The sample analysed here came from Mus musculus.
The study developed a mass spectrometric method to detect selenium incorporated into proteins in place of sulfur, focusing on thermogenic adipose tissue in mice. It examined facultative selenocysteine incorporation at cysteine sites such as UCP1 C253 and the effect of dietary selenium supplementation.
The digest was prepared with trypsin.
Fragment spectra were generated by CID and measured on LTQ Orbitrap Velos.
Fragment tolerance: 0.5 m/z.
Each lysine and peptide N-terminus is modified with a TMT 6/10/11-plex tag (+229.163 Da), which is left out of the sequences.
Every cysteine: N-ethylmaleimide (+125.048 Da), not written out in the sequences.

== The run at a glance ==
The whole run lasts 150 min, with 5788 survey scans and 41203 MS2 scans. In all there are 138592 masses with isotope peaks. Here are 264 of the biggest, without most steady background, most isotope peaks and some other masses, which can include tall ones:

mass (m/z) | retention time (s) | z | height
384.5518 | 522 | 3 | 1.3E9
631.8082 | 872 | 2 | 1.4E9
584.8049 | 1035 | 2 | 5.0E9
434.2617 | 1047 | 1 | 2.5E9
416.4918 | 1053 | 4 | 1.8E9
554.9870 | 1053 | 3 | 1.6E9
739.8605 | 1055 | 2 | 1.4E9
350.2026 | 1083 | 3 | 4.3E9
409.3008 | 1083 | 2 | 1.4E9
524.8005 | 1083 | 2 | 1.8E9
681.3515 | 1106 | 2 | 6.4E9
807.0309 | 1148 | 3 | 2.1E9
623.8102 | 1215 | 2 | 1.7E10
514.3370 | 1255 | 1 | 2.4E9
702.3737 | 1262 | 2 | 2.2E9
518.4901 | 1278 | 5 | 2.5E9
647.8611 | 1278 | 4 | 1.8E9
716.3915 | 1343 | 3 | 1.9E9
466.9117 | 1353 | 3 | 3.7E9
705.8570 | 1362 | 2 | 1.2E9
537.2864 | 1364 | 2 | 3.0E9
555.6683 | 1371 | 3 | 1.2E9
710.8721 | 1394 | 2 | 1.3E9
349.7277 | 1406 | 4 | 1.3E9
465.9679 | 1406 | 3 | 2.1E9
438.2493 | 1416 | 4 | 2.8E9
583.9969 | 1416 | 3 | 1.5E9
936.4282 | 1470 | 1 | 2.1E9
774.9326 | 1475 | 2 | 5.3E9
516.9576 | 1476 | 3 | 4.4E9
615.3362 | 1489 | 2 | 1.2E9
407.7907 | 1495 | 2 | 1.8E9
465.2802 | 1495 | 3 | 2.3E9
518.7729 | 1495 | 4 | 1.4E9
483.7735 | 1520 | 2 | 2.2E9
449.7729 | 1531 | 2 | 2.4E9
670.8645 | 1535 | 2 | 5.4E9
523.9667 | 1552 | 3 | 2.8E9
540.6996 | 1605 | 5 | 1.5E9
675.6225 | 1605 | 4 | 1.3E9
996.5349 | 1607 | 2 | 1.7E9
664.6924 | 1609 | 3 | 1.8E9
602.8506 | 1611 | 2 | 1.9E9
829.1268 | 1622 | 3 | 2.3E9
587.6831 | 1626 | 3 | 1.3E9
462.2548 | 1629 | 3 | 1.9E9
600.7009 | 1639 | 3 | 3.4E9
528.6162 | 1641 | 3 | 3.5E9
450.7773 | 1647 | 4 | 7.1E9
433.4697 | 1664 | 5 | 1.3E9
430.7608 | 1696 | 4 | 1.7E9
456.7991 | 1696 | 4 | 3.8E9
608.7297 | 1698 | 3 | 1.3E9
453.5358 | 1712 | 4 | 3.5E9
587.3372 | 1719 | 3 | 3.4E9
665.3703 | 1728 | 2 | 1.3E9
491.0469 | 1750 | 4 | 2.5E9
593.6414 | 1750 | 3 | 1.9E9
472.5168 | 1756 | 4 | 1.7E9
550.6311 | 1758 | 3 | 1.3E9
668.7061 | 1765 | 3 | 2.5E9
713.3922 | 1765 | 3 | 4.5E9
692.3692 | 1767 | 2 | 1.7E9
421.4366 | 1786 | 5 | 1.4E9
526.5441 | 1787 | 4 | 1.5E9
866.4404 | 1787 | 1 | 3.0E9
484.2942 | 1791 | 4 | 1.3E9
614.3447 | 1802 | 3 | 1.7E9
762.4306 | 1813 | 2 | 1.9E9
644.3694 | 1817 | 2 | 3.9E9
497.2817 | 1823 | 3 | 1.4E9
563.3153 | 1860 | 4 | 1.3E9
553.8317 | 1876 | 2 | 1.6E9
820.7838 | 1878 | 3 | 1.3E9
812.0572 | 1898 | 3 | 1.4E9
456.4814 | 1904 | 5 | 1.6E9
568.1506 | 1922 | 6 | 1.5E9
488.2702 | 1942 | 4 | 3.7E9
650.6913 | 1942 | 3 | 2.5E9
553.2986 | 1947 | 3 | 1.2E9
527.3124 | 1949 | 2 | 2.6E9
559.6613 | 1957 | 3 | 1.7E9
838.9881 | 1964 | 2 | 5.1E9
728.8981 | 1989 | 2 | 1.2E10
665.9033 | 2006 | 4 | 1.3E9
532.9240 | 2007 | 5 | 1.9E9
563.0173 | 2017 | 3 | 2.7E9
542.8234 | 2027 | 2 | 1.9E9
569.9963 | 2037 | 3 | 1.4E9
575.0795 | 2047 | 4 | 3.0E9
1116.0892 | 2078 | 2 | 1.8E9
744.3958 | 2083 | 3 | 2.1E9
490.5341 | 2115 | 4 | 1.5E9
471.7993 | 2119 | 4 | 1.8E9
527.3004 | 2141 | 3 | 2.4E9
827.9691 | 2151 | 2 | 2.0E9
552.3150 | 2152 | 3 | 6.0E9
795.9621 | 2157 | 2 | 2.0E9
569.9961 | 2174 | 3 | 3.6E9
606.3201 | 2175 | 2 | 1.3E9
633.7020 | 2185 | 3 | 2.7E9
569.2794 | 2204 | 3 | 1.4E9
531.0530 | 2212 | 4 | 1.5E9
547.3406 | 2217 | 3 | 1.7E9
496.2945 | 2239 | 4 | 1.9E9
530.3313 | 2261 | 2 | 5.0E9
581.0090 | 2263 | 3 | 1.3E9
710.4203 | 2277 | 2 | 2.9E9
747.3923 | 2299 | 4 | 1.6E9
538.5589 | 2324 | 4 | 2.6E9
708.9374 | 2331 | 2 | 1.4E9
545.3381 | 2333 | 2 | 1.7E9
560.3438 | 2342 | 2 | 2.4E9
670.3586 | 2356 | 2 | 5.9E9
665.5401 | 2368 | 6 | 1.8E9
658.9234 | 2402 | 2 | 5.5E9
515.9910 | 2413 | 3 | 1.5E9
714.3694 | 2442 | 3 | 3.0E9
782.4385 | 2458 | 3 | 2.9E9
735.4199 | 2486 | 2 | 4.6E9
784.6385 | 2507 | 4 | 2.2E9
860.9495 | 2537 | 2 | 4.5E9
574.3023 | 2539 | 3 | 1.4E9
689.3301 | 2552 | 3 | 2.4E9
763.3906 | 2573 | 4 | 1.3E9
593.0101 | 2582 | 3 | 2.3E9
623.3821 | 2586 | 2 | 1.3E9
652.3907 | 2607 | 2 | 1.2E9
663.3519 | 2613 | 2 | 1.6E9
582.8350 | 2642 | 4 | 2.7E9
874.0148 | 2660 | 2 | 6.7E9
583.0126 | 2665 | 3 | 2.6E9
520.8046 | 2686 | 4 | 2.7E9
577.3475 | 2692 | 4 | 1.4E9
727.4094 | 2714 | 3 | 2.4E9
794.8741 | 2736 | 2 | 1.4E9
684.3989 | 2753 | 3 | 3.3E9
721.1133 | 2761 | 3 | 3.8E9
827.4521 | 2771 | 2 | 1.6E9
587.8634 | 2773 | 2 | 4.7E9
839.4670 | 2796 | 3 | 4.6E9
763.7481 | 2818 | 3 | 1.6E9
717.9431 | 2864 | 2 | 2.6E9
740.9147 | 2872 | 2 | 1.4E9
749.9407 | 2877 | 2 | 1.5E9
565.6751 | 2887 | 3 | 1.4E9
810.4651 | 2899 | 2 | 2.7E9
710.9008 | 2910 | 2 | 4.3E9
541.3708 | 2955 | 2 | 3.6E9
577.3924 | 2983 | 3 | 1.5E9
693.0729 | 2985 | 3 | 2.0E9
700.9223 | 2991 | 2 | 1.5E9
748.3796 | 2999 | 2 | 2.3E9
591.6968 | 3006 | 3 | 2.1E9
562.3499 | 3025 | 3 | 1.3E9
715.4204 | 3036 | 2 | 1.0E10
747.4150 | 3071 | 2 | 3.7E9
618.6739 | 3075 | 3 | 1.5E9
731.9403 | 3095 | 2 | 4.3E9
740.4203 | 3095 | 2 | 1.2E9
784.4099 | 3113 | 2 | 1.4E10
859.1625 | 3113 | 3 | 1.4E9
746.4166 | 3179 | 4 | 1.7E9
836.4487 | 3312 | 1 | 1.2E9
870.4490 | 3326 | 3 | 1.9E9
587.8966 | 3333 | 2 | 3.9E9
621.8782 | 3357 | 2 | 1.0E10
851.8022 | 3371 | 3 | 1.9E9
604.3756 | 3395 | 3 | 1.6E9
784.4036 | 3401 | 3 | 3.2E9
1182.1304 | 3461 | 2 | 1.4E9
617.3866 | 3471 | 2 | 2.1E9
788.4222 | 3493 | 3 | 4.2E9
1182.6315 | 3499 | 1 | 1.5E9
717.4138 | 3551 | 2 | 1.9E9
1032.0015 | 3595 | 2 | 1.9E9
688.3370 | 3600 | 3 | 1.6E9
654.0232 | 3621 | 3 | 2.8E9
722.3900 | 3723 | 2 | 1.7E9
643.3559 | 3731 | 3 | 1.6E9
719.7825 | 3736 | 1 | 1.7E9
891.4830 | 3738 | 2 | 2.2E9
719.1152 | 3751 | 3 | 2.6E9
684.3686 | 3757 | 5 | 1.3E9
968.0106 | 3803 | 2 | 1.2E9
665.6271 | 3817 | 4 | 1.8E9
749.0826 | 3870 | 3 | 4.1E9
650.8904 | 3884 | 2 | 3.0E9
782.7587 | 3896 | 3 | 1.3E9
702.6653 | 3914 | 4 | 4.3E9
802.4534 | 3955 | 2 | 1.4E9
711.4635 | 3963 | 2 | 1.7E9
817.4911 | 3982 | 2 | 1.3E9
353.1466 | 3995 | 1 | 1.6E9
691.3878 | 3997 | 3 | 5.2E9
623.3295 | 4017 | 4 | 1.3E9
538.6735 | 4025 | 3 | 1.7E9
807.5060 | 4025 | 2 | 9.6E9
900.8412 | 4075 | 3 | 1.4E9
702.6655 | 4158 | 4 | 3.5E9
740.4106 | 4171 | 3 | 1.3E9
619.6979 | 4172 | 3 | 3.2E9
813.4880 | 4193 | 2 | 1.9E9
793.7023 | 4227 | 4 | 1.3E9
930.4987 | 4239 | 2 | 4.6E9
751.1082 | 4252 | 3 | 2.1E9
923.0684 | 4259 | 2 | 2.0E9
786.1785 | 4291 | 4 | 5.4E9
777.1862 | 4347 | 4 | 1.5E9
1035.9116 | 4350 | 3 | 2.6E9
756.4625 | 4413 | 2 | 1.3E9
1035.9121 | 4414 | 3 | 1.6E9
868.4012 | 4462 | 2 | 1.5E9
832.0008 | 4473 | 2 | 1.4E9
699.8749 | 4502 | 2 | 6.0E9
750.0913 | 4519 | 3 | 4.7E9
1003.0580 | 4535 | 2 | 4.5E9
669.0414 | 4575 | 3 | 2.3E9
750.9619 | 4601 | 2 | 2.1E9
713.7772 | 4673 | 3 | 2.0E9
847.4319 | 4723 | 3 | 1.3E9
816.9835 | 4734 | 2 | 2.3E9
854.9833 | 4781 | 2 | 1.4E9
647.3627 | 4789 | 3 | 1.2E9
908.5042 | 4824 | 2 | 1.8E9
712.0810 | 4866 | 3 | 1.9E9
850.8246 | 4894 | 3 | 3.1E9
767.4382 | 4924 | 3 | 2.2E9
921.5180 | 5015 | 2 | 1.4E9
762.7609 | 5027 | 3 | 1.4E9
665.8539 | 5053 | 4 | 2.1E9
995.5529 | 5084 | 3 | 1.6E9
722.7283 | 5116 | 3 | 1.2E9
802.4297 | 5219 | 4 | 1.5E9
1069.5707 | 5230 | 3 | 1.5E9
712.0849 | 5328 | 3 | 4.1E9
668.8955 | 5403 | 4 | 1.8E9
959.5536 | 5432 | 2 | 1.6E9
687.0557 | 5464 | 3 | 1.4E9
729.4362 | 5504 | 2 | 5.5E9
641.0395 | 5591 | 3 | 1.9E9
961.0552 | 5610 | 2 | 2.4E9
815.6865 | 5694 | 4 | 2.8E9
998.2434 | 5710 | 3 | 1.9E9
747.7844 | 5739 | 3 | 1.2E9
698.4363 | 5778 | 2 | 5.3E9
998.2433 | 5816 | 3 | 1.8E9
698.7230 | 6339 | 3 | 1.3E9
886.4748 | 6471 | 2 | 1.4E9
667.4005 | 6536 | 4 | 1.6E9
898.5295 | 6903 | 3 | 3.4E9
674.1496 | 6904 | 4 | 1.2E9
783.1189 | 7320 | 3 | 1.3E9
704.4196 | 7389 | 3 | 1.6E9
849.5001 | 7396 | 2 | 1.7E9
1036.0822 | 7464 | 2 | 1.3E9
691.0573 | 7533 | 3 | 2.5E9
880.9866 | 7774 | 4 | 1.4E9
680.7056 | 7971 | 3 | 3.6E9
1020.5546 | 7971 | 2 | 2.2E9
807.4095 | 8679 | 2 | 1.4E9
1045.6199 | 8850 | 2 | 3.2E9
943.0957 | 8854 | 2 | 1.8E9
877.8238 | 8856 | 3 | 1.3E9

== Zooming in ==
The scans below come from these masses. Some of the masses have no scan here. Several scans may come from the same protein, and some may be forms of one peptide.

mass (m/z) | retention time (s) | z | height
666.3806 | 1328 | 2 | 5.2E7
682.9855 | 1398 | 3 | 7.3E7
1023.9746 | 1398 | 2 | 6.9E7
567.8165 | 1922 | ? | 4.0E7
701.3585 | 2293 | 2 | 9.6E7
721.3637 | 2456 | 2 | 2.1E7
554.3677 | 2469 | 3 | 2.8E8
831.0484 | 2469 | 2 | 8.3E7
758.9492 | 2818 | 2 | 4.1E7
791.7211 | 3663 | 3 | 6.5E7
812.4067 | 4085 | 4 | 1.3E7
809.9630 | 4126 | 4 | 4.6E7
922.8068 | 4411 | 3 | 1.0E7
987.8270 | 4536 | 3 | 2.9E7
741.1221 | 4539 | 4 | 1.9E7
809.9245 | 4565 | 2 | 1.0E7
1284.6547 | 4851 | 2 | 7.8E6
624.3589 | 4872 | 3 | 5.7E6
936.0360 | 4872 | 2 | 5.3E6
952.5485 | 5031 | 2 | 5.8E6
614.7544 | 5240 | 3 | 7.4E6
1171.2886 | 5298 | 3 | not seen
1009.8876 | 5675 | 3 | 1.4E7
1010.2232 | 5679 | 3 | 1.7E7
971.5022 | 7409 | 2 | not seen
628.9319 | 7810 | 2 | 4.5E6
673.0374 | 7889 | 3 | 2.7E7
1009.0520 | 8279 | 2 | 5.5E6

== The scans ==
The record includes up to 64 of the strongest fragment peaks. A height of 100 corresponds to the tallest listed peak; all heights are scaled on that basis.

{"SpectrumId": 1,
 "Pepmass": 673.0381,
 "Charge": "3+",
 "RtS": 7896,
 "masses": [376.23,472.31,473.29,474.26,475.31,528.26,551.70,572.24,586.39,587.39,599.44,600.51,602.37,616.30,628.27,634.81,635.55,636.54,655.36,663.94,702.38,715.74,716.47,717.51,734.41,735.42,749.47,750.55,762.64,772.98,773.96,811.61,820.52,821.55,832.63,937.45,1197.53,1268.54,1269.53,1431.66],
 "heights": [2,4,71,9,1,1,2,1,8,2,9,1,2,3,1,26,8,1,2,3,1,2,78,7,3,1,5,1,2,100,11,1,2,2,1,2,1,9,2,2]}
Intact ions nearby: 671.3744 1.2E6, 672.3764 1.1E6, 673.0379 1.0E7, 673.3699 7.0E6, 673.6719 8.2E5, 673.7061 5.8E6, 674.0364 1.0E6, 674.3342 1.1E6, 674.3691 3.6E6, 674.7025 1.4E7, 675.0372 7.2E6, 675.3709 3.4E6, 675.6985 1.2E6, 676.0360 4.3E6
Peak annotations: b11^2+ at 772.98 | b10^2+ at 716.47 | y2 at 473.29 | b9^2+ at 634.81 | b9 at 1268.54 | y2 isotope at 474.26 | b8^2+ at 599.44 | y3 at 586.39 | y4 at 749.47 | y1 at 376.23 | b10 at 1431.66 | y3 isotope at 587.39 | y5 at 820.52 | b9 isotope at 1269.53 | b6 at 937.45 | y4 isotope at 750.55 | b8 at 1197.53
Best match: QGLFFDMEAYLPK
How sure: high, 99%
Protein: Transmembrane protein 120A (Tmem120a, Q8C1E7)

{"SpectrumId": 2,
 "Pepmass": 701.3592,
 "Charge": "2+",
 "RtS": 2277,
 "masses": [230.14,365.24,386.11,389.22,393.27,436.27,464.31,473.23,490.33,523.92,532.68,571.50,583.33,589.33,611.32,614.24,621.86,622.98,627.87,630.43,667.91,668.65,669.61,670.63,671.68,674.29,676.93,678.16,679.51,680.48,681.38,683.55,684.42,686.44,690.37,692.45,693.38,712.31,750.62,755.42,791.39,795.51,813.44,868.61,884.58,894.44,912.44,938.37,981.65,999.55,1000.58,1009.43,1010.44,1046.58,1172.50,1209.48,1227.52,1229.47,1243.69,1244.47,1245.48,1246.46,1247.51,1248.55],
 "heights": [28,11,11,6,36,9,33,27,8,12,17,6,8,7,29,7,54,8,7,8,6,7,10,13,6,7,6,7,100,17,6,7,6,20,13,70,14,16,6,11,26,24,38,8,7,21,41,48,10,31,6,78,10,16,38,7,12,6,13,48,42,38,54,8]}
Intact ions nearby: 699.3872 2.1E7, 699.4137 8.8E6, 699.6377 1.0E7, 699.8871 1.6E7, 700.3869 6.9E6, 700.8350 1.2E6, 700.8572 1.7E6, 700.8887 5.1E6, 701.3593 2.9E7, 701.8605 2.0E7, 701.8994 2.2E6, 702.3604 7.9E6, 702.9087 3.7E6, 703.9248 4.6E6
Peak annotations: y8 at 1009.43 | parent-H2O^2+ at 692.45 | y7 at 938.37 | b6 at 912.44 | b5 at 813.44 | b1 at 393.27 | b2 at 464.31 | b7 at 999.55 | b3 at 611.32 | y3-NH3 at 473.23 | y6 at 791.39 | b5-H2O at 795.51 | b6-H2O at 894.44 | b4 at 712.31 | y5 at 690.37 | b8 at 1227.52 | a1 at 365.24 | y2-NH3 at 386.11 | y8 isotope at 1010.44 | a2 at 436.27 | a3 at 583.33 | y3 at 490.33 | y4 at 589.33 | b8-H2O at 1209.48 | a6 at 884.58 | b7 isotope at 1000.58
Best match: YAFTTVSCR
How sure: high, 99%
Protein: Inter-alpha-trypsin inhibitor heavy chain H5 (Itih5, Q8BJD1)

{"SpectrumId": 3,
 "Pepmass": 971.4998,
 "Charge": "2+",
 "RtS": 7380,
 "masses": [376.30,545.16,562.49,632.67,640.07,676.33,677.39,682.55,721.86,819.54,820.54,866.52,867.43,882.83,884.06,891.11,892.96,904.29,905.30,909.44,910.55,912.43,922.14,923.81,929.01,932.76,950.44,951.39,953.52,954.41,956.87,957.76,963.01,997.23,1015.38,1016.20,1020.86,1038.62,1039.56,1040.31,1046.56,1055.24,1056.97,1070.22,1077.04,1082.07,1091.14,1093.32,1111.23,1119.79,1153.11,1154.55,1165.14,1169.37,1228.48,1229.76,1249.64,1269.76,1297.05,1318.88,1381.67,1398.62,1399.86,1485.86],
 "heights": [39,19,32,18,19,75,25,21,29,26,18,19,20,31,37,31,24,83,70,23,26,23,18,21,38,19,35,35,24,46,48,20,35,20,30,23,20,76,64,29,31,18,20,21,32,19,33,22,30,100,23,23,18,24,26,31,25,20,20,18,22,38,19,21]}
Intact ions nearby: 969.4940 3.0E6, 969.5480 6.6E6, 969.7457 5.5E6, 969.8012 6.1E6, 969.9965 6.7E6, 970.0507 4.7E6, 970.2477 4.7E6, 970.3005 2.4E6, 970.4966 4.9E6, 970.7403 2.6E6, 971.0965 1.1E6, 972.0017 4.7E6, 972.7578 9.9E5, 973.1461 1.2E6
Peak annotations: b5 at 904.29 | y6 at 1038.62 | y1 at 376.30 | y2 at 562.49 | b6-H2O at 1015.38 | b8-H2O at 1249.64 | y5 at 909.44 | b6-H2O isotope at 1016.20 | b2 at 545.16
Best match: CSPFDEFSLWK
How sure: high, 99%
Protein: Transcription termination factor 2 (Ttf2, Q5NC05)

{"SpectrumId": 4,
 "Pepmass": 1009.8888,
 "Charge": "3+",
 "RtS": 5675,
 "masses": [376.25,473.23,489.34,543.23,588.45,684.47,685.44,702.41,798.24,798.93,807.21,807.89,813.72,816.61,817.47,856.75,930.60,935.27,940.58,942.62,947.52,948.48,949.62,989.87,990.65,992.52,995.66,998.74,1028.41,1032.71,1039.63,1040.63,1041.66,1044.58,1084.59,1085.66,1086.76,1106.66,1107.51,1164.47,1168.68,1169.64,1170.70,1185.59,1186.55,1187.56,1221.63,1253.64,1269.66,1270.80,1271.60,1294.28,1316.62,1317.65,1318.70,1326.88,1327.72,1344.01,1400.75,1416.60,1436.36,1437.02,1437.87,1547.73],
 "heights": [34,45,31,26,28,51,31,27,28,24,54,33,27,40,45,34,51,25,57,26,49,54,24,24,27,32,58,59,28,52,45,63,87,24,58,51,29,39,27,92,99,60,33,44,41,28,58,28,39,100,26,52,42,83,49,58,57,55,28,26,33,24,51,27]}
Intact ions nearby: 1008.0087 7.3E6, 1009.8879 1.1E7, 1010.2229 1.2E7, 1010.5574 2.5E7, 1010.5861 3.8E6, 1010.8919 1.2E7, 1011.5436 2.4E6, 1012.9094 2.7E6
Peak annotations: b8 at 1168.68 | b8 isotope at 1169.64 | b21^2+ at 1326.88 | y7 at 1084.59 | b6 at 940.58 | b12^2+ at 807.21 | b4 at 684.47 | y14^2+ at 930.60 | y6 at 947.52 | b7 at 1039.63 | y8 at 1185.59 | y9 at 1316.62 | y5 at 816.61 | b9 at 1269.66 | b17^2+ at 1106.66 | b13^2+ at 856.75 | y1 at 376.25 | y2 at 489.34 | b12-H2O^2+ at 798.24 | y3 at 588.45 | y4 at 702.41 | y16^2+ at 1044.58
Best match: LVLEQQVETTNQVMTHMNNVLK
How sure: high, 99%
Protein: A-kinase anchor protein 9 (Akap9, Q70FJ1)

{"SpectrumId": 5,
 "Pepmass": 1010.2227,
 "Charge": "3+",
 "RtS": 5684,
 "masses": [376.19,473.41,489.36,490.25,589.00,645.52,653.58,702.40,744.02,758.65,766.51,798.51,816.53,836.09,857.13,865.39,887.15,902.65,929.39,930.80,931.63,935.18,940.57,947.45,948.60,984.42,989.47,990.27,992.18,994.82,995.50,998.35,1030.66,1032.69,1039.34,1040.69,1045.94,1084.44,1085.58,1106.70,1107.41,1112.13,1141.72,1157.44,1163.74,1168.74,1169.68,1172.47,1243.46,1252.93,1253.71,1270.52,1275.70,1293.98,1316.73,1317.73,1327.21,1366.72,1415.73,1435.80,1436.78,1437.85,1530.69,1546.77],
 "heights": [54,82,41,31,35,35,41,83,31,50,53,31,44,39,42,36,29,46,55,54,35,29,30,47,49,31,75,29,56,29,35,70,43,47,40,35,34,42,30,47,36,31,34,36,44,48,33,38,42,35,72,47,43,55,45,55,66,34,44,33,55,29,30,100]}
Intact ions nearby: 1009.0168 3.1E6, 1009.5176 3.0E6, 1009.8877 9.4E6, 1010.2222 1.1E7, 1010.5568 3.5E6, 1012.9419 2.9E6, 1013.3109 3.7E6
Peak annotations: y4 at 702.40 | y20^2+ at 1293.98 | y1 at 376.19 | y14^2+ at 930.80 | b17^2+ at 1106.70 | y6 at 947.45 | y9 at 1316.73 | y10 at 1415.73 | b18^2+ at 1163.74 | y5 at 816.53 | y7 at 1084.44 | y2 at 489.36 | y18^2+ at 1172.47 | y15^2+ at 995.50 | y7 isotope at 1085.58 | b6 at 940.57
Best match: LVLEQQVETTNQVMTHMNNVLK selected as M+1
How sure: fairly high, 90%
Other possibilities: LVLEQQVETTN(deam)QVMTHMNNVLK, very low, 5%
Protein: A-kinase anchor protein 9 (Akap9, Q70FJ1)

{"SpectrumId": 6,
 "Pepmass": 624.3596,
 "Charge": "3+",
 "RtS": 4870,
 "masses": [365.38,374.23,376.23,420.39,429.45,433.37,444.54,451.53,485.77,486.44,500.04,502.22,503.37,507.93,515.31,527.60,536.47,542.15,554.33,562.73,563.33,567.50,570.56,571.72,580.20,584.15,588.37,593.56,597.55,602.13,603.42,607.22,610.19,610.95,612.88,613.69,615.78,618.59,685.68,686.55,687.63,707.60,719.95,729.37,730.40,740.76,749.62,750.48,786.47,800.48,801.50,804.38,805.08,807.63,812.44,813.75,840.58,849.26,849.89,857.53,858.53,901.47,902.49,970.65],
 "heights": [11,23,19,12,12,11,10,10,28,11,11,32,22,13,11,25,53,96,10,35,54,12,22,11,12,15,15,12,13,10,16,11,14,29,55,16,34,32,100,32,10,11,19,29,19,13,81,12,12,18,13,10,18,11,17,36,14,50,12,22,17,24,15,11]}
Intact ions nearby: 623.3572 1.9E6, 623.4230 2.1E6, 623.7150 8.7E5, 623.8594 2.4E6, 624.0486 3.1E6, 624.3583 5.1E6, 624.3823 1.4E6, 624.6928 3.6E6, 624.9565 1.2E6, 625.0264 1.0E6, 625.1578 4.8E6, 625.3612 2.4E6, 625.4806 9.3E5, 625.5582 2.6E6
Peak annotations: b11^2+ at 685.68 | b12^2+ at 749.62 | b8^2+ at 536.47 | b14^2+ at 849.26 | b13^2+ at 813.75 | y4 at 502.22 | parent-H2O^3+ at 618.59 | y6 at 729.37 | b7^2+ at 485.77 | y8 at 901.47 | y3 at 374.23 | b6 at 857.53 | y7 at 800.48 | y8 isotope at 902.49 | y9^2+ at 507.93 | b7 at 970.65 | b3 at 515.31 | y6^2+ or b5^2+ at 365.38 | y8^2+ at 451.53
Best match: DGIITQLTANLQQAR
How sure: high, 99%
Protein: A-kinase anchor protein 9 (Akap9, Q70FJ1)

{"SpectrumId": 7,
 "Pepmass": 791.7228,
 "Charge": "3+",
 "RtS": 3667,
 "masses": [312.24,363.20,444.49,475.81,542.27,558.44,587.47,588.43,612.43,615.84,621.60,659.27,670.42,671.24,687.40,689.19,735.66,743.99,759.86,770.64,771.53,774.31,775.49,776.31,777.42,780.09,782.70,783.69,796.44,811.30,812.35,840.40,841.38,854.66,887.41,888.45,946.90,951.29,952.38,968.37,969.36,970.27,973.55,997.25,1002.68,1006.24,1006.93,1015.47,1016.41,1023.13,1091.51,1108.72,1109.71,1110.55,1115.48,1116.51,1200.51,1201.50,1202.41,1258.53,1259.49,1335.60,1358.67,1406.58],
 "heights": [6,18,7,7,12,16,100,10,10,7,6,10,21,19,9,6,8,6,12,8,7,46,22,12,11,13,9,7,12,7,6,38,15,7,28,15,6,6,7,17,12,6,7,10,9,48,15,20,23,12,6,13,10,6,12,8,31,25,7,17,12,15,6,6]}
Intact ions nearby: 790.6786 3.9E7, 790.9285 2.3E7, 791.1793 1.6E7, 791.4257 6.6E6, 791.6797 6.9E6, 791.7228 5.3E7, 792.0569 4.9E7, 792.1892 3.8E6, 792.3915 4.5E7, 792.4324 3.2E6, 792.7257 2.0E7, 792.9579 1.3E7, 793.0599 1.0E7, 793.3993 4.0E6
Peak annotations: b4 at 774.31 | y7 at 840.40 | b5 at 887.41 | b4 isotope at 775.49 | y5 at 670.42 | b6 or y16^2+ at 1015.47 | b8 at 1258.53 | y8 at 968.37 | y9^2+ at 558.44 | y7 isotope at 841.38 | b5 isotope at 888.45 | y16-NH3^2+ or y16-H2O^2+ at 1006.93 | y8 isotope at 969.36 | b8 isotope at 1259.49 | y9 at 1115.48 | y4 at 542.27 | b3 at 659.27 | y9 isotope at 1116.51 | y8-H2O^2+ at 475.81 | y10^2+ at 615.84 | y11 at 1358.67 | y12^2+ at 743.99 | y2 at 312.24
Best match: NWEDLQQDFQGIQETHR
How sure: high, 99%
Protein: Transmembrane protein 120A (Tmem120a, Q8C1E7)

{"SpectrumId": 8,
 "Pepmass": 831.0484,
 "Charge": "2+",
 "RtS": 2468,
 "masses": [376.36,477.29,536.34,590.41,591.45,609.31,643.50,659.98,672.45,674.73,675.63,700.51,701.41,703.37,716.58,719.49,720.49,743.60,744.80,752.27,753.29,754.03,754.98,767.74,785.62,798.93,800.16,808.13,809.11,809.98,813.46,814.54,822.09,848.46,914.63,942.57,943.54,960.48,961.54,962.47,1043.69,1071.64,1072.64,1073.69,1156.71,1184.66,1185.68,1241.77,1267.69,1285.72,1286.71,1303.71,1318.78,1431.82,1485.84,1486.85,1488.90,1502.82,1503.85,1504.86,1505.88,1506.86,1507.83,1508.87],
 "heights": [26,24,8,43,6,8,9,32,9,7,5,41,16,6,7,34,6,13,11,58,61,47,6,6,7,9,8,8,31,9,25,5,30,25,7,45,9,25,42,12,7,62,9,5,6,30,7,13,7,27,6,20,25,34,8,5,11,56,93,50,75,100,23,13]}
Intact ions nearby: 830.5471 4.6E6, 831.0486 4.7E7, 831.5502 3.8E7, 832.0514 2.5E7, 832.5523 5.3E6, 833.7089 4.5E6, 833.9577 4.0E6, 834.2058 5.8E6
Peak annotations: b5 at 1071.64 | b4 at 942.57 | y3 at 590.41 | y6 at 961.54 | b2 at 700.51 | y4 at 719.49 | y7^2+ at 659.98 | b6 at 1184.66 | parent-H2O^2+ at 822.09 | b7 at 1285.72 | y1 at 376.36 | y7 at 1318.78 | b3 at 813.46 | y5 at 848.46 | y2 at 477.29 | y6 isotope at 962.47 | b7^2+ at 643.50 | a2 at 672.45 | b5 isotope at 1072.64 | b5^2+ at 536.34 | b7-H2O at 1267.69 | a3 at 785.62 | a5 at 1043.69 | b6 isotope at 1185.68 | a4 at 914.63 | y4 isotope at 720.49 | b7 isotope at 1286.71 | y3 isotope at 591.45 | a6 at 1156.71 | b3 isotope at 814.54
Best match: LKLEELTK
How sure: high, 99%
Protein: Transmembrane protein 120A (Tmem120a, Q8C1E7)

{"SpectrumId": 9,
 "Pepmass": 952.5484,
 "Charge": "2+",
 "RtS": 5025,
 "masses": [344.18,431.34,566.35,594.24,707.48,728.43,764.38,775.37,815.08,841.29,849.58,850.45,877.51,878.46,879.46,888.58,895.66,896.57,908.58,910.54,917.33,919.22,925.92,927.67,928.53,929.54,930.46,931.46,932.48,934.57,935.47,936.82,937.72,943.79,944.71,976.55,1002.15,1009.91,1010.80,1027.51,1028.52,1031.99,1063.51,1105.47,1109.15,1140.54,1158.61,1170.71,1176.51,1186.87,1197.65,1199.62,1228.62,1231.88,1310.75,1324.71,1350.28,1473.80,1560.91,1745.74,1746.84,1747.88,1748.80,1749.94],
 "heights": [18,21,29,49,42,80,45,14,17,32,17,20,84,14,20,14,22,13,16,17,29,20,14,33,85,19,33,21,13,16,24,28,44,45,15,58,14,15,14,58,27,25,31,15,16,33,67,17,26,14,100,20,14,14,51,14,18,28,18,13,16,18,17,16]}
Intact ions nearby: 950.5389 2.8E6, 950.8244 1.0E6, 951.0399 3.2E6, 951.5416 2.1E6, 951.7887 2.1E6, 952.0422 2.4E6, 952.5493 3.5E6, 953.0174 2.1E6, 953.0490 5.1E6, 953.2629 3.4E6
Peak annotations: y13 at 1197.65 | y10 at 928.53 | b6 at 877.51 | y8 at 728.43 | b9-H2O at 1158.61 | b7 at 976.55 | y11 at 1027.51 | y14 at 1310.75 | b3 at 594.24 | b5 at 764.38 | parent-H2O^2+ at 943.79 | b4 at 707.48 | y12 at 1140.54 | y9 at 841.29 | b8 at 1063.51 | a3 at 566.35 | y15 at 1473.80 | y11 isotope at 1028.52 | b9 at 1176.51 | b2 at 431.34 | y10 isotope at 929.54 | y16 at 1560.91 | b1 at 344.18 | y10-H2O at 910.54 | b6 isotope at 878.46
Best match: NSYLGLVSLPAASVAGR
How sure: high, 99%
Protein: Disabled homolog 2-interacting protein (Dab2ip, Q3UHC7)

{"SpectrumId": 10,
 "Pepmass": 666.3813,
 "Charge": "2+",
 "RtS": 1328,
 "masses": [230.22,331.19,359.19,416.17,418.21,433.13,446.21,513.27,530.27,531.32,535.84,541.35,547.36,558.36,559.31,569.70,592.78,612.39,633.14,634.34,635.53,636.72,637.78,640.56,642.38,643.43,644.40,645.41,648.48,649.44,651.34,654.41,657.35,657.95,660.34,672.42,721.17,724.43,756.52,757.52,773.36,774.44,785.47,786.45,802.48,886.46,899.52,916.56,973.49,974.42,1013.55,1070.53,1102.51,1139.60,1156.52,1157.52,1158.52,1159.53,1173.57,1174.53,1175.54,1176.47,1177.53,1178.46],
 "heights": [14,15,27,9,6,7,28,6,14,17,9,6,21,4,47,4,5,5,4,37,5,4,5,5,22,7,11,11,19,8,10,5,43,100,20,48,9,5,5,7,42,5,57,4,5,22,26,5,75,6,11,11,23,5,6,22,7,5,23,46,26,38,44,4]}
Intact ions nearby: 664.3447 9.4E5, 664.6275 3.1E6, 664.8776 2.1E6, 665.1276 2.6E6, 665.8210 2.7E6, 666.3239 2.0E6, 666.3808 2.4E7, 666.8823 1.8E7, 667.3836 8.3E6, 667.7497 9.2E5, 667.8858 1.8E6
Peak annotations: y9 at 973.49 | b5 at 785.47 | b4 at 672.42 | b3 at 559.31 | parent-H2O^2+ at 657.35 | y7 at 773.36 | b2 at 446.21 | b1 at 359.19 | b6 at 899.52 | y6-H2O at 642.38 | y8 at 886.46 | b9 at 1157.52 | y5 at 547.36 | y6 at 660.34 | a3 at 531.32 | a1 at 331.19 | y5-NH3 at 530.27 | b8 at 1070.53 | b7 at 1013.55 | a4 at 644.40 | y4-NH3 at 416.17 | y4 at 433.13 | y6-H2O isotope at 643.43 | b9 isotope at 1158.52 | a5 at 757.52 | b3-H2O at 541.35 | y9 isotope at 974.42 | a2 at 418.21 | b4-H2O at 654.41 | y7 isotope at 774.44 | b9-H2O at 1139.60 | b5 isotope at 786.45
Best match: ESILINNGSR
How sure: high, 99%
Protein: Transmembrane protein 120A (Tmem120a, Q8C1E7)

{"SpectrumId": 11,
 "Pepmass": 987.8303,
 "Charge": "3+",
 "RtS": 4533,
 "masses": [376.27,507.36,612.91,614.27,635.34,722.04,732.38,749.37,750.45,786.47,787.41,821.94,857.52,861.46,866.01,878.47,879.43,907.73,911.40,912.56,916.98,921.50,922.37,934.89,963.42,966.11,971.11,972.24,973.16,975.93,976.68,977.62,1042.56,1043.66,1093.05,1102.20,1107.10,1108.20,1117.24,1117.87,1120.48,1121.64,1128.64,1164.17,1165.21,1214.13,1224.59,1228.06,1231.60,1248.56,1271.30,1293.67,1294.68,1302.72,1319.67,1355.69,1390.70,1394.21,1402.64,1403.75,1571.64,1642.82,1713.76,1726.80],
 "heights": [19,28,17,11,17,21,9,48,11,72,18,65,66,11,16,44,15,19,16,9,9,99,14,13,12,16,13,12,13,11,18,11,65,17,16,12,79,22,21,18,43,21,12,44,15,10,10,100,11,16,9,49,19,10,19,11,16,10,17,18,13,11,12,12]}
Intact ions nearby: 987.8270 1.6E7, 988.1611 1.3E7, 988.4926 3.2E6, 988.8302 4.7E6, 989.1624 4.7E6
Peak annotations: b19^2+ at 1228.06 | b14^2+ at 921.50 | b17^2+ at 1107.10 | b11^2+ at 786.47 | b13^2+ at 857.52 | b16^2+ at 1042.56 | b12^2+ at 821.94 | b20^2+ or b9-H2O at 1293.67 | y4 at 749.37 | y5 at 878.47 | b18^2+ at 1164.17 | y7 at 1120.48 | y2 at 507.36 | b10^2+ at 722.04 | y7 isotope at 1121.64 | y9 at 1319.67 | y1 at 376.27 | y3 at 635.34 | b8^2+ at 612.91 | y8 at 1248.56 | b5 at 911.40 | y10 at 1390.70 | y5 isotope at 879.43 | b11 at 1571.64 | b13 at 1713.76 | y5-NH3 at 861.46 | y8-NH3 at 1231.60 | y4 isotope at 750.45 | b2 at 614.27 | b12 at 1642.82 | y9-NH3 at 1302.72 | b8 at 1224.59 | y4-NH3 at 732.38 | b5 isotope at 912.56
Best match: CRPSLPSESMEAAQELENQMK
How sure: high, 99%
Protein: Transmembrane protein 120A (Tmem120a, Q8C1E7)

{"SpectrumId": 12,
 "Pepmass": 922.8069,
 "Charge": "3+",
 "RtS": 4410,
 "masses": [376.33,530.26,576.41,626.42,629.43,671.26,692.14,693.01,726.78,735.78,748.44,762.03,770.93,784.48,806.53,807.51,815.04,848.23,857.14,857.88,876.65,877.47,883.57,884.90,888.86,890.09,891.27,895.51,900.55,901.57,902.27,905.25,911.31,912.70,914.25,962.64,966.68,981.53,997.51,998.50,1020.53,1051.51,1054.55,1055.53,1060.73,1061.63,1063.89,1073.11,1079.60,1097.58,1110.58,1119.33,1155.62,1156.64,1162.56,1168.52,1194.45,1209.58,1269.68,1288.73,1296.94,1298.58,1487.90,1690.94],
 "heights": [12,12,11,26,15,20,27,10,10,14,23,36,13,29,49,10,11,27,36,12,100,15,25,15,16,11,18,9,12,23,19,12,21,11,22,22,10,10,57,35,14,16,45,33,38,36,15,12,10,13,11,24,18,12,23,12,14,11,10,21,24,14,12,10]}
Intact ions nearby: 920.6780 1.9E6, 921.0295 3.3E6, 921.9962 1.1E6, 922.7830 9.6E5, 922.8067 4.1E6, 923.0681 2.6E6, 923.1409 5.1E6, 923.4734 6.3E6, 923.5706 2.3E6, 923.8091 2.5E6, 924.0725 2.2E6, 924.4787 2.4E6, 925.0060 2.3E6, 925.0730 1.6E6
Peak annotations: b15-H2O^2+ at 876.65 | y9 at 997.51 | b13^2+ at 806.53 | y10 at 1054.55 | b19-H2O^2+ at 1060.73 | b14^2+ at 857.14 | b12-H2O^2+ at 762.03 | y9 isotope at 998.50 | y10 isotope at 1055.53 | y8-NH3 at 883.57 | b20^2+ at 1119.33 | b23^2+ at 1296.94 | y11 at 1155.62 | y5 at 629.43 | b8 at 1194.45 | y21^2+ at 1097.58 | b12^2+ at 770.93 | y4 at 530.26 | y8 at 900.55 | y11 isotope at 1156.64 | y23-H2O^2+ or y12-NH3 at 1209.58
Best match: TNQLEDTYGMSAATGPATVVQNLR
How sure: fairly high, 90%
Protein: Inter-alpha-trypsin inhibitor heavy chain H5 (Itih5, Q8BJD1)

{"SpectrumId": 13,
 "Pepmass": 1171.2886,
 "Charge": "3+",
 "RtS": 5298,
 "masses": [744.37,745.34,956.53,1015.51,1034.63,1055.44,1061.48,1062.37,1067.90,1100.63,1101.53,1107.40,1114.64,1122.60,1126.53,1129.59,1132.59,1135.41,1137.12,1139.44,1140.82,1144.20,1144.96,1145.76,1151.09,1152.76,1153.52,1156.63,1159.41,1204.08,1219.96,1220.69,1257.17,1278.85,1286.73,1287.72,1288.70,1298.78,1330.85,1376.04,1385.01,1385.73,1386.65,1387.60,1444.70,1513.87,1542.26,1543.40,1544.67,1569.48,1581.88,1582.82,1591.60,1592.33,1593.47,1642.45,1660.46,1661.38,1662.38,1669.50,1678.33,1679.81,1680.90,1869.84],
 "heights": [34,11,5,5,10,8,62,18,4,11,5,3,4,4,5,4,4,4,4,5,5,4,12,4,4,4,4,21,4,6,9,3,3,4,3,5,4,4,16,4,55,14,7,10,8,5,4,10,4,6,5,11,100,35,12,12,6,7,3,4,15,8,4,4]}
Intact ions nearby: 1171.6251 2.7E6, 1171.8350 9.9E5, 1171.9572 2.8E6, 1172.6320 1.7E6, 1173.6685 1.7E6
Peak annotations: y31^2+ at 1591.60 | y31^3+ at 1061.48 | b25^2+ at 1385.01 | y7 at 744.37 | b20^2+ at 1156.63 | y26^2+ at 1330.85 | y14 at 1385.73 | y7 isotope at 745.34 | y21^2+ at 1034.63 | y27^2+ at 1387.60 | b11 at 1444.70 | y14 isotope at 1386.65 | y9 at 956.53 | b9 at 1153.52 | b31^2+ at 1669.50 | y11 at 1114.64
Best match: TPPTLLSTLQYPRPSSGTLASASPDWAGPGTR
How sure: fairly high, 90%
Protein: Disabled homolog 2-interacting protein (Dab2ip, Q3UHC7)

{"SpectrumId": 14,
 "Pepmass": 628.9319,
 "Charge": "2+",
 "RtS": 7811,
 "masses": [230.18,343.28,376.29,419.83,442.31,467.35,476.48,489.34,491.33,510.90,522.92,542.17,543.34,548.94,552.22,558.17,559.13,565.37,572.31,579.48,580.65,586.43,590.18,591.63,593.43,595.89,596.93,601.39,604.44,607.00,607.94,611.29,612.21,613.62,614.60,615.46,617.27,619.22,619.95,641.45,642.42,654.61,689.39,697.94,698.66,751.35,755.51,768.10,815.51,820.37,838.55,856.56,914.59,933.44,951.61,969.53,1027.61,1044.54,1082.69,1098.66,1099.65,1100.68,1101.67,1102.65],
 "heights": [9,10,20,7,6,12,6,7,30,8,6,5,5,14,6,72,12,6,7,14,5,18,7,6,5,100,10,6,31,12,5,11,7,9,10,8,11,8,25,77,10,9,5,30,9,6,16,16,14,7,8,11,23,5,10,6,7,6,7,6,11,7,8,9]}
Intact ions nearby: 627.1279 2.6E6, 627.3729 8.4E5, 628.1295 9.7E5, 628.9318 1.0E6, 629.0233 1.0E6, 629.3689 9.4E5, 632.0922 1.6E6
Peak annotations: parent-H2O^2+ at 619.95 | y8 at 914.59 | b5 at 755.51 | y7 at 815.51 | b6 at 856.56 | b1 at 343.28 | b7-H2O at 951.61 | b6-H2O at 838.55 | b8 at 1082.69 | b2 at 442.31 | b7 at 969.53
Best match: LVSLITLLR
How sure: fairly high, 90%
Protein: Sorting nexin-14 (Snx14, Q8BHY8)

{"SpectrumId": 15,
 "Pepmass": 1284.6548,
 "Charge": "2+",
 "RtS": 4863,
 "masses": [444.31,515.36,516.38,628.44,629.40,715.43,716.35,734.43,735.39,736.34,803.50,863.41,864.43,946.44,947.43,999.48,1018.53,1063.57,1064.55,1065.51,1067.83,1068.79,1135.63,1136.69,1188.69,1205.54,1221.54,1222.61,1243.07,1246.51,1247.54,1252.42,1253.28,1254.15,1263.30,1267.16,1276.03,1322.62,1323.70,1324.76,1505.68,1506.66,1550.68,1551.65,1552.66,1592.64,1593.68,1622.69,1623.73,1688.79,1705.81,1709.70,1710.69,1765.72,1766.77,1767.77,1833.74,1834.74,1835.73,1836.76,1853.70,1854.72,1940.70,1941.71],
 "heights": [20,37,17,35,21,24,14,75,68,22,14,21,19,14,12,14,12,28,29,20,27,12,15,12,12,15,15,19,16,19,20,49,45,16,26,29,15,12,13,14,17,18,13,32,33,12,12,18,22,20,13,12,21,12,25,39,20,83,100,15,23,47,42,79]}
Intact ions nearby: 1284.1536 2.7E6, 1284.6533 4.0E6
Peak annotations: y6 at 734.43 | b3 at 515.36 | b4 at 628.44 | y9 at 1063.57 | b5 at 715.43 | y7 at 863.41 | b16 at 1833.74 | b2 at 444.31 | b3 isotope at 516.38 | y11 at 1221.54 | b8 at 946.44 | b9-H2O at 999.48 | b5 isotope at 716.35 | y13 at 1550.68 | y12 at 1322.62 | y16 at 1765.72
Best match: DVALSSGSACTSASLEPSYVLR selected as M+1
How sure: high, 99%
Protein: Cysteine desulfurase (Nfs1, Q9Z1J3)

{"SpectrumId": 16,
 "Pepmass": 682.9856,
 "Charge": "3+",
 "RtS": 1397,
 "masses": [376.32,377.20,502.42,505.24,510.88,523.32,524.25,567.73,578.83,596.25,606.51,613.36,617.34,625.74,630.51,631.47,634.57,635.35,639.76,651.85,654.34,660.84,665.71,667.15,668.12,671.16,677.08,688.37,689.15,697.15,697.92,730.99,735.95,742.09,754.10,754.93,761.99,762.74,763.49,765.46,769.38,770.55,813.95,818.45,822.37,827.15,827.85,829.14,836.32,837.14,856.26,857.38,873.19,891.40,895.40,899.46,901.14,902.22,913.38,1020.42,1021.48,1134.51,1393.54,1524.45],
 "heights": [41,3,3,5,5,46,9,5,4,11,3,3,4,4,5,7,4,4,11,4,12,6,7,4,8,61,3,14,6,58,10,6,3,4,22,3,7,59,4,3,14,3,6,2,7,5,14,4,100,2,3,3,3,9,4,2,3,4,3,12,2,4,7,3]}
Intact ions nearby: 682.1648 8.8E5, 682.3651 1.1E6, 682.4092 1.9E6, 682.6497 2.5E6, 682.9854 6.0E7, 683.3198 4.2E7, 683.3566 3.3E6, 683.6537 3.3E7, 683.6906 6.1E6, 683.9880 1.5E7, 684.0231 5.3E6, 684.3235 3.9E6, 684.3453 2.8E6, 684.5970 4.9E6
Peak annotations: b13^2+ at 836.32 | b12^2+ at 762.74 | b11^2+ at 697.15 | y2 at 523.32 | y1 at 376.32 | b12-H2O^2+ at 754.10 | b11-H2O^2+ at 688.37 | y4 at 769.38 | y3 at 654.34 | b7 at 1020.42 | b10^2+ at 639.76 | b9^2+ at 596.25 | y2 isotope at 524.25 | b6 at 891.40 | b11 at 1393.54 | b8^2+ at 567.73 | b7^2+ at 510.88 | b8 at 1134.51 | y6-H2O at 895.40 | y8^2+ at 578.83 | y1 isotope at 377.20 | y6 at 913.38 | y4 isotope at 770.55 | b12 at 1524.45 | b7 isotope at 1021.48
Best match: TSDDNEENGSDMFK
How sure: high, 99%
Protein: Inter-alpha-trypsin inhibitor heavy chain H5 (Itih5, Q8BJD1)

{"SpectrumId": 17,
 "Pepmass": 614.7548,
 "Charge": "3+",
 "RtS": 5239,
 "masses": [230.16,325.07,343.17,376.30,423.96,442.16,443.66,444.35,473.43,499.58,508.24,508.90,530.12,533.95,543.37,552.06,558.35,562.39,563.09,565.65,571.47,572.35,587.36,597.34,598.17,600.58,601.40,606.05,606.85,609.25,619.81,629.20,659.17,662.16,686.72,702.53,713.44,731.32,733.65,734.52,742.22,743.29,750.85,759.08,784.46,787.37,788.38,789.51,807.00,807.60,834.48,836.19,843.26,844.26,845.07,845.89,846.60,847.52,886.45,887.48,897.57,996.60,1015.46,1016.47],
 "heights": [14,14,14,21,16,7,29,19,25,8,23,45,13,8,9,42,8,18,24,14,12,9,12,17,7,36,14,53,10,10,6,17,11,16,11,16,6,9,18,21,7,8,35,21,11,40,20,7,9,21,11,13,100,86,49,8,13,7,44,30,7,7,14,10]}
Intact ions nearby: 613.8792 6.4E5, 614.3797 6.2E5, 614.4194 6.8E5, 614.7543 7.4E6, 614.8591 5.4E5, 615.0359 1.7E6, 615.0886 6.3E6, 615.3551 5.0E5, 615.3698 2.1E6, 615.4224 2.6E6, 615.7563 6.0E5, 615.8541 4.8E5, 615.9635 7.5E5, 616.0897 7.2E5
Peak annotations: b3 at 600.58 | y9^2+ at 750.85 | y4^2+ at 473.43 | y1 at 376.30 | y2 at 733.65 | y3^2+ at 423.96 | b3 isotope at 601.40 | b1 at 343.17 | y6^2+ at 565.65 | y3 at 846.60 | y5^2+ at 530.12 | y8^2+ at 686.72 | b5 at 784.46 | b6 at 897.57 | y3 isotope at 847.52 | b7 at 996.60 | b4 at 713.44
Best match: LQELALVLKK
How sure: high, 99%
Protein: Transmembrane protein 120A (Tmem120a, Q8C1E7)

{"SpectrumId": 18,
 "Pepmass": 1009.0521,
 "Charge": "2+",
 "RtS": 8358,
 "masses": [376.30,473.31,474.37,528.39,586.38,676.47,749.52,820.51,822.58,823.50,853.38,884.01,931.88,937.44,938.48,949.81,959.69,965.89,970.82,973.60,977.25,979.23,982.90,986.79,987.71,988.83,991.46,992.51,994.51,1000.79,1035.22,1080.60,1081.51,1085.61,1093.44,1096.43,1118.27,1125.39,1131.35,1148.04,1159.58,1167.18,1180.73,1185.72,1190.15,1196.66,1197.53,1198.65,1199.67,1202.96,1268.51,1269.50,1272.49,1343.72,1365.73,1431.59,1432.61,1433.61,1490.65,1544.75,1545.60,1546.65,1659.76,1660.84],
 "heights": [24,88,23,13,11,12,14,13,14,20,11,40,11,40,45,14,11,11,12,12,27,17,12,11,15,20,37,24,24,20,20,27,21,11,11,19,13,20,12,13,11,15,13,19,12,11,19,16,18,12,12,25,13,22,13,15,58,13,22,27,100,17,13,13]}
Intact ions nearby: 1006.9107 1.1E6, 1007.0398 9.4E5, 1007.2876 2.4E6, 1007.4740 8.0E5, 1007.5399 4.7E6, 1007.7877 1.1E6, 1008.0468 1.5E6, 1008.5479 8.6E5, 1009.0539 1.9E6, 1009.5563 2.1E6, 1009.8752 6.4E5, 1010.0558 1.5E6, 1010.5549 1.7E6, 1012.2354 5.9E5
The same neutral mass as scan 1, at another charge, but 8 min later. Shared peaks include that scan's b8, b9, b10, y1, y2, y3, y4 and y5.
Peak annotations: y2 at 473.31 | b6 at 937.44 | b11 at 1544.75 | y7 at 1080.60 | y1 at 376.30 | y2 isotope at 474.37 | y7 isotope at 1081.51 | b8 at 1197.53 | b8 isotope at 1198.65 | b10 at 1431.59 | b5 at 822.58 | y4 at 749.52 | y12 isotope at 1660.84 | b3 at 528.39 | y5 at 820.51 | y12 at 1659.76 | b9 at 1268.51 | y3 at 586.38
Best match: QGLFFDMEAYLPK
How sure: high, 99%
Protein: Transmembrane protein 120A (Tmem120a, Q8C1E7)

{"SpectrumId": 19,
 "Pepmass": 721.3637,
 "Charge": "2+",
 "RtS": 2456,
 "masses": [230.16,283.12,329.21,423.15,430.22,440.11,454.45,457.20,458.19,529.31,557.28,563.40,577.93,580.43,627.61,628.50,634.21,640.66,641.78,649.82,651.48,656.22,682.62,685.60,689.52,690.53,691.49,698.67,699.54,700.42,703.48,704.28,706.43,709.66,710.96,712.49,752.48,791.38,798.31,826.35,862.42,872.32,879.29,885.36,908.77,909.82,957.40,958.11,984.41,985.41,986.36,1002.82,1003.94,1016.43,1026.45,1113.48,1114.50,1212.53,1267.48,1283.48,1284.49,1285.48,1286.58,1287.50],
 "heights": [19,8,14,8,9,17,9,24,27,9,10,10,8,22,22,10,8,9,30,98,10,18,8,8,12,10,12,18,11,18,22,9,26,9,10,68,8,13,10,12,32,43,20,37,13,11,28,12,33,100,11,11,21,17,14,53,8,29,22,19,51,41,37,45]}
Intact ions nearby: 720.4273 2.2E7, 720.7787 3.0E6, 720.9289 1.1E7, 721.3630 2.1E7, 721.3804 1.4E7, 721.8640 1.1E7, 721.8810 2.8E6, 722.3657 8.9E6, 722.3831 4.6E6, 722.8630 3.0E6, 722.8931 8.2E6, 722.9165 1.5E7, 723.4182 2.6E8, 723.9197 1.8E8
Peak annotations: b5 at 985.41 | parent-H2O^2+ at 712.49 | b4 at 872.32 | y7 at 885.36 | y8 at 984.41 | a5 at 957.40 | b1 at 458.19 | y4 at 457.20 | b8 at 1267.48 | b5 isotope at 986.36 | y6 at 798.31 | b2 at 557.28 | a2 at 529.31 | a1 at 430.22 | b8^2+ at 634.21
Best match: CVSCLPGQR
How sure: high, 99%
Protein: Talin-1 (Tln1, P26039)

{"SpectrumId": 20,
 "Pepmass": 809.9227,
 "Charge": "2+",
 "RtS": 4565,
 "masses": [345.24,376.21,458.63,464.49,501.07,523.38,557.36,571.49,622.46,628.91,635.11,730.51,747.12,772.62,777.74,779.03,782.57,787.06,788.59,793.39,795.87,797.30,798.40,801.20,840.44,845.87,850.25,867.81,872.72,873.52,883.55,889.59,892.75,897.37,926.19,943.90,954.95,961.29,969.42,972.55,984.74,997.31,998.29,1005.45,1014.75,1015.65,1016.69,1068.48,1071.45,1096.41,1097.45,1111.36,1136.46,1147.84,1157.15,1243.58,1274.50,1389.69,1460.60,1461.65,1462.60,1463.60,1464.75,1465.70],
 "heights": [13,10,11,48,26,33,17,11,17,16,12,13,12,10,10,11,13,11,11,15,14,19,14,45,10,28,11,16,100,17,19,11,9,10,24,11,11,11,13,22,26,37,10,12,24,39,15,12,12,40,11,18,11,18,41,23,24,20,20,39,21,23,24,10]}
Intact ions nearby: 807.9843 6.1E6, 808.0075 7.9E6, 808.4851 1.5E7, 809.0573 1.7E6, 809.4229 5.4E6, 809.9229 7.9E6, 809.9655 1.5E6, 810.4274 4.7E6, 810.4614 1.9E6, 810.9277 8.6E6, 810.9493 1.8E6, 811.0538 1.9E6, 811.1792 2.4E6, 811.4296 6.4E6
Peak annotations: parent-H2O^2+ at 801.20 | b6 at 1096.41 | b5 at 997.31 | y2 at 523.38 | y7 at 1274.50 | b7 at 1243.58 | y5 at 883.55 | y6 at 1111.36 | y3 at 622.46 | b1 at 345.24 | b4 at 850.25 | b6 isotope at 1097.45 | b5 isotope at 998.29 | y1 at 376.21
Best match: DYCNFVFK
How sure: high, 99%
Protein: Phospholipase D1 (Pld1, Q9Z280)

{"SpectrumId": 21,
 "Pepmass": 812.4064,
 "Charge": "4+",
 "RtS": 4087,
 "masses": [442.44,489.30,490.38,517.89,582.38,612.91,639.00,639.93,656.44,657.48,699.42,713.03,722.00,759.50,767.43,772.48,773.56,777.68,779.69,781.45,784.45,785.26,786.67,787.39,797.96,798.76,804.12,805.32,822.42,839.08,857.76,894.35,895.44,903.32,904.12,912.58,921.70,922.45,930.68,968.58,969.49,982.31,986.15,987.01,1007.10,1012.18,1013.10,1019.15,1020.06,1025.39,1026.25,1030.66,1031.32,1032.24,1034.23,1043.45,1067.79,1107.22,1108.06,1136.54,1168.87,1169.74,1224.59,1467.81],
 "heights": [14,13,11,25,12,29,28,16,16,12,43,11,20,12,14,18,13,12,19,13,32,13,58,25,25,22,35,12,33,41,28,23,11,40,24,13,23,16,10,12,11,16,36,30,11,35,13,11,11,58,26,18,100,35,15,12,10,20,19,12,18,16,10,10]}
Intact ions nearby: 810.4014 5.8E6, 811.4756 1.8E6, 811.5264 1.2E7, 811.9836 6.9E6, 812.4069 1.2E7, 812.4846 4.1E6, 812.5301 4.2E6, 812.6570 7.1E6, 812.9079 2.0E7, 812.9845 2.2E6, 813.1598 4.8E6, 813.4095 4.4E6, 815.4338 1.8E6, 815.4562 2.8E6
Against scan 11, the neutral mass is about 285.13 Da heavier. Shared peaks include scan 11's b8, b8^2+, b10^2+, b11^2+, b13^2+, b14^2+ and b17^2+.
Peak annotations: b11^2+ at 786.67 | y13^2+ at 903.32 | b15^2+ at 986.15 | y15^2+ at 1012.18 | b8^2+ at 612.91 | y8^2+ at 639.00 | b13^2+ at 857.76 | y6^2+ at 517.89 | b14^2+ at 921.70 | b10^2+ at 722.00 | b17^2+ at 1107.22 | y18^3+ at 779.69 | y18^2+ at 1168.87 | b9^2+ at 656.44 | y10^2+ at 767.43 | b4-NH3 at 781.45 | b14-H2O^2+ at 912.58 | y7^2+ at 582.38 | y14^2+ at 968.58 | b8 at 1224.59 | y22^3+ at 930.68
Best match: CRPSLPSESMEAAQELENQMKER
How sure: high, 99%
Protein: Transmembrane protein 120A (Tmem120a, Q8C1E7)

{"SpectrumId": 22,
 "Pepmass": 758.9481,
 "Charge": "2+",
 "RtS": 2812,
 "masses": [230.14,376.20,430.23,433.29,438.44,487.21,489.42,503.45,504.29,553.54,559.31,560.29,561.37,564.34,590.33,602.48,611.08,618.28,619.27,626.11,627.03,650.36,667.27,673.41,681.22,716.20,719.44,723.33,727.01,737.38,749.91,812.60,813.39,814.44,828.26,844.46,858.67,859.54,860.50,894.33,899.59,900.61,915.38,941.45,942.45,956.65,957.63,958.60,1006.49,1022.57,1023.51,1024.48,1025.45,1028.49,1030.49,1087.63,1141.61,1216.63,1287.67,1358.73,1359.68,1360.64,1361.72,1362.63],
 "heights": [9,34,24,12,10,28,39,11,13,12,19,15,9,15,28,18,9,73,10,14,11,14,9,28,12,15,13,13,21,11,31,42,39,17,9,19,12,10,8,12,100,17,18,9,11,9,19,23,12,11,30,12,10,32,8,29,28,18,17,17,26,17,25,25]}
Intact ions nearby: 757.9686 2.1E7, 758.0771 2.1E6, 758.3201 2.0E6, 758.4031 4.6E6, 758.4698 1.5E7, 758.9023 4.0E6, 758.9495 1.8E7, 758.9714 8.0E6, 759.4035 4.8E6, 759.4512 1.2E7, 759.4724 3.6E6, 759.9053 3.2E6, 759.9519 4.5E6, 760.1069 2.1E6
Peak annotations: y6 at 899.59 | b4 at 618.28 | y2 at 489.42 | y1 at 376.20 | b8 at 1028.49 | parent-H2O^2+ at 749.91 | y8 at 1087.63 | b9 at 1141.61 | a4 at 590.33 | y4 at 673.41 | b3 at 487.21 | b2 at 430.23 | b6 at 844.46 | y3 at 602.48 | b7 at 915.38 | y9 at 1216.63 | y6 isotope at 900.61 | b4 isotope at 619.27 | y7 at 1030.49
Best match: AEGMPEAILK
How sure: high, 99%
Protein: Inter-alpha-trypsin inhibitor heavy chain H5 (Itih5, Q8BJD1)

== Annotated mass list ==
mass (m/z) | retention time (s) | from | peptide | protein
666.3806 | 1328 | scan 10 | ESILINNGSR | Tmem120a
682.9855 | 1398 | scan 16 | TSDDNEENGSDMFK | Itih5
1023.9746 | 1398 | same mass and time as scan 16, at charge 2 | TSDDNEENGSDMFK | Itih5
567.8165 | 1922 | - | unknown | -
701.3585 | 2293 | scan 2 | YAFTTVSCR | Itih5
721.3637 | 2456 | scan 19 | CVSCLPGQR | Tln1
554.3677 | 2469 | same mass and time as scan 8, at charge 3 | LKLEELTK | Tmem120a
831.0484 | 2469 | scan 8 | LKLEELTK | Tmem120a
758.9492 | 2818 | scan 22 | AEGMPEAILK | Itih5
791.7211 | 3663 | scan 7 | NWEDLQQDFQGIQETHR | Tmem120a
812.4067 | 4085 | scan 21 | CRPSLPSESMEAAQELENQMKER | Tmem120a
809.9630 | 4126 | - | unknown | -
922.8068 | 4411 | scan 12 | TNQLEDTYGMSAATGPATVVQNLR | Itih5
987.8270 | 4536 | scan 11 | CRPSLPSESMEAAQELENQMK | Tmem120a
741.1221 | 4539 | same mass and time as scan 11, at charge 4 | CRPSLPSESMEAAQELENQMK | Tmem120a
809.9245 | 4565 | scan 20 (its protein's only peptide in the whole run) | DYCNFVFK | Pld1 (rests on one peptide)
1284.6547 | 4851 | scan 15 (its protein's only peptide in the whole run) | DVALSSGSACTSASLEPSYVLR selected as M+1 | Nfs1 (rests on one peptide)
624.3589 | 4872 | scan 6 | DGIITQLTANLQQAR | Akap9
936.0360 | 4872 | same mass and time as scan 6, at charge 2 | DGIITQLTANLQQAR | Akap9
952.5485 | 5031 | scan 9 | NSYLGLVSLPAASVAGR | Dab2ip
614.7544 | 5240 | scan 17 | LQELALVLKK | Tmem120a
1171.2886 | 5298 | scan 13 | TPPTLLSTLQYPRPSSGTLASASPDWAGPGTR | Dab2ip
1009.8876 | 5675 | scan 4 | LVLEQQVETTNQVMTHMNNVLK | Akap9
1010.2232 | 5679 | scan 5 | LVLEQQVETTNQVMTHMNNVLK selected as M+1 | Akap9
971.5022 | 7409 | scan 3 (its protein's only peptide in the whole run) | CSPFDEFSLWK | Ttf2 (rests on one peptide)
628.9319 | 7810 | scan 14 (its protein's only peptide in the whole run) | LVSLITLLR | Snx14 (rests on one peptide)
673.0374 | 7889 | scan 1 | QGLFFDMEAYLPK | Tmem120a
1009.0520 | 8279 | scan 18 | QGLFFDMEAYLPK | Tmem120a

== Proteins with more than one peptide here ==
- Scans 1, 7, 8, 10, 11, 17, 18 and 21: 7 peptides of Transmembrane protein 120A (Tmem120a, Q8C1E7). These scans cover residues 15-31, 35-42, 58-103 and 179-188 of its 343 residues.
- Scans 2, 12, 16 and 22: 4 peptides of Inter-alpha-trypsin inhibitor heavy chain H5 (Itih5, Q8BJD1). These scans cover residues 64-72, 129-142, 630-653 and 871-880 of its 952 residues.
- Scans 4, 5 and 6: 2 peptides of A-kinase anchor protein 9 (Akap9, Q70FJ1). These scans cover residues 190-204 and 2355-2376 of its 3797 residues.
- Scans 9 and 13: 2 peptides of Disabled homolog 2-interacting protein (Dab2ip, Q3UHC7). These scans cover residues 288-304 and 935-966 of its 1189 residues.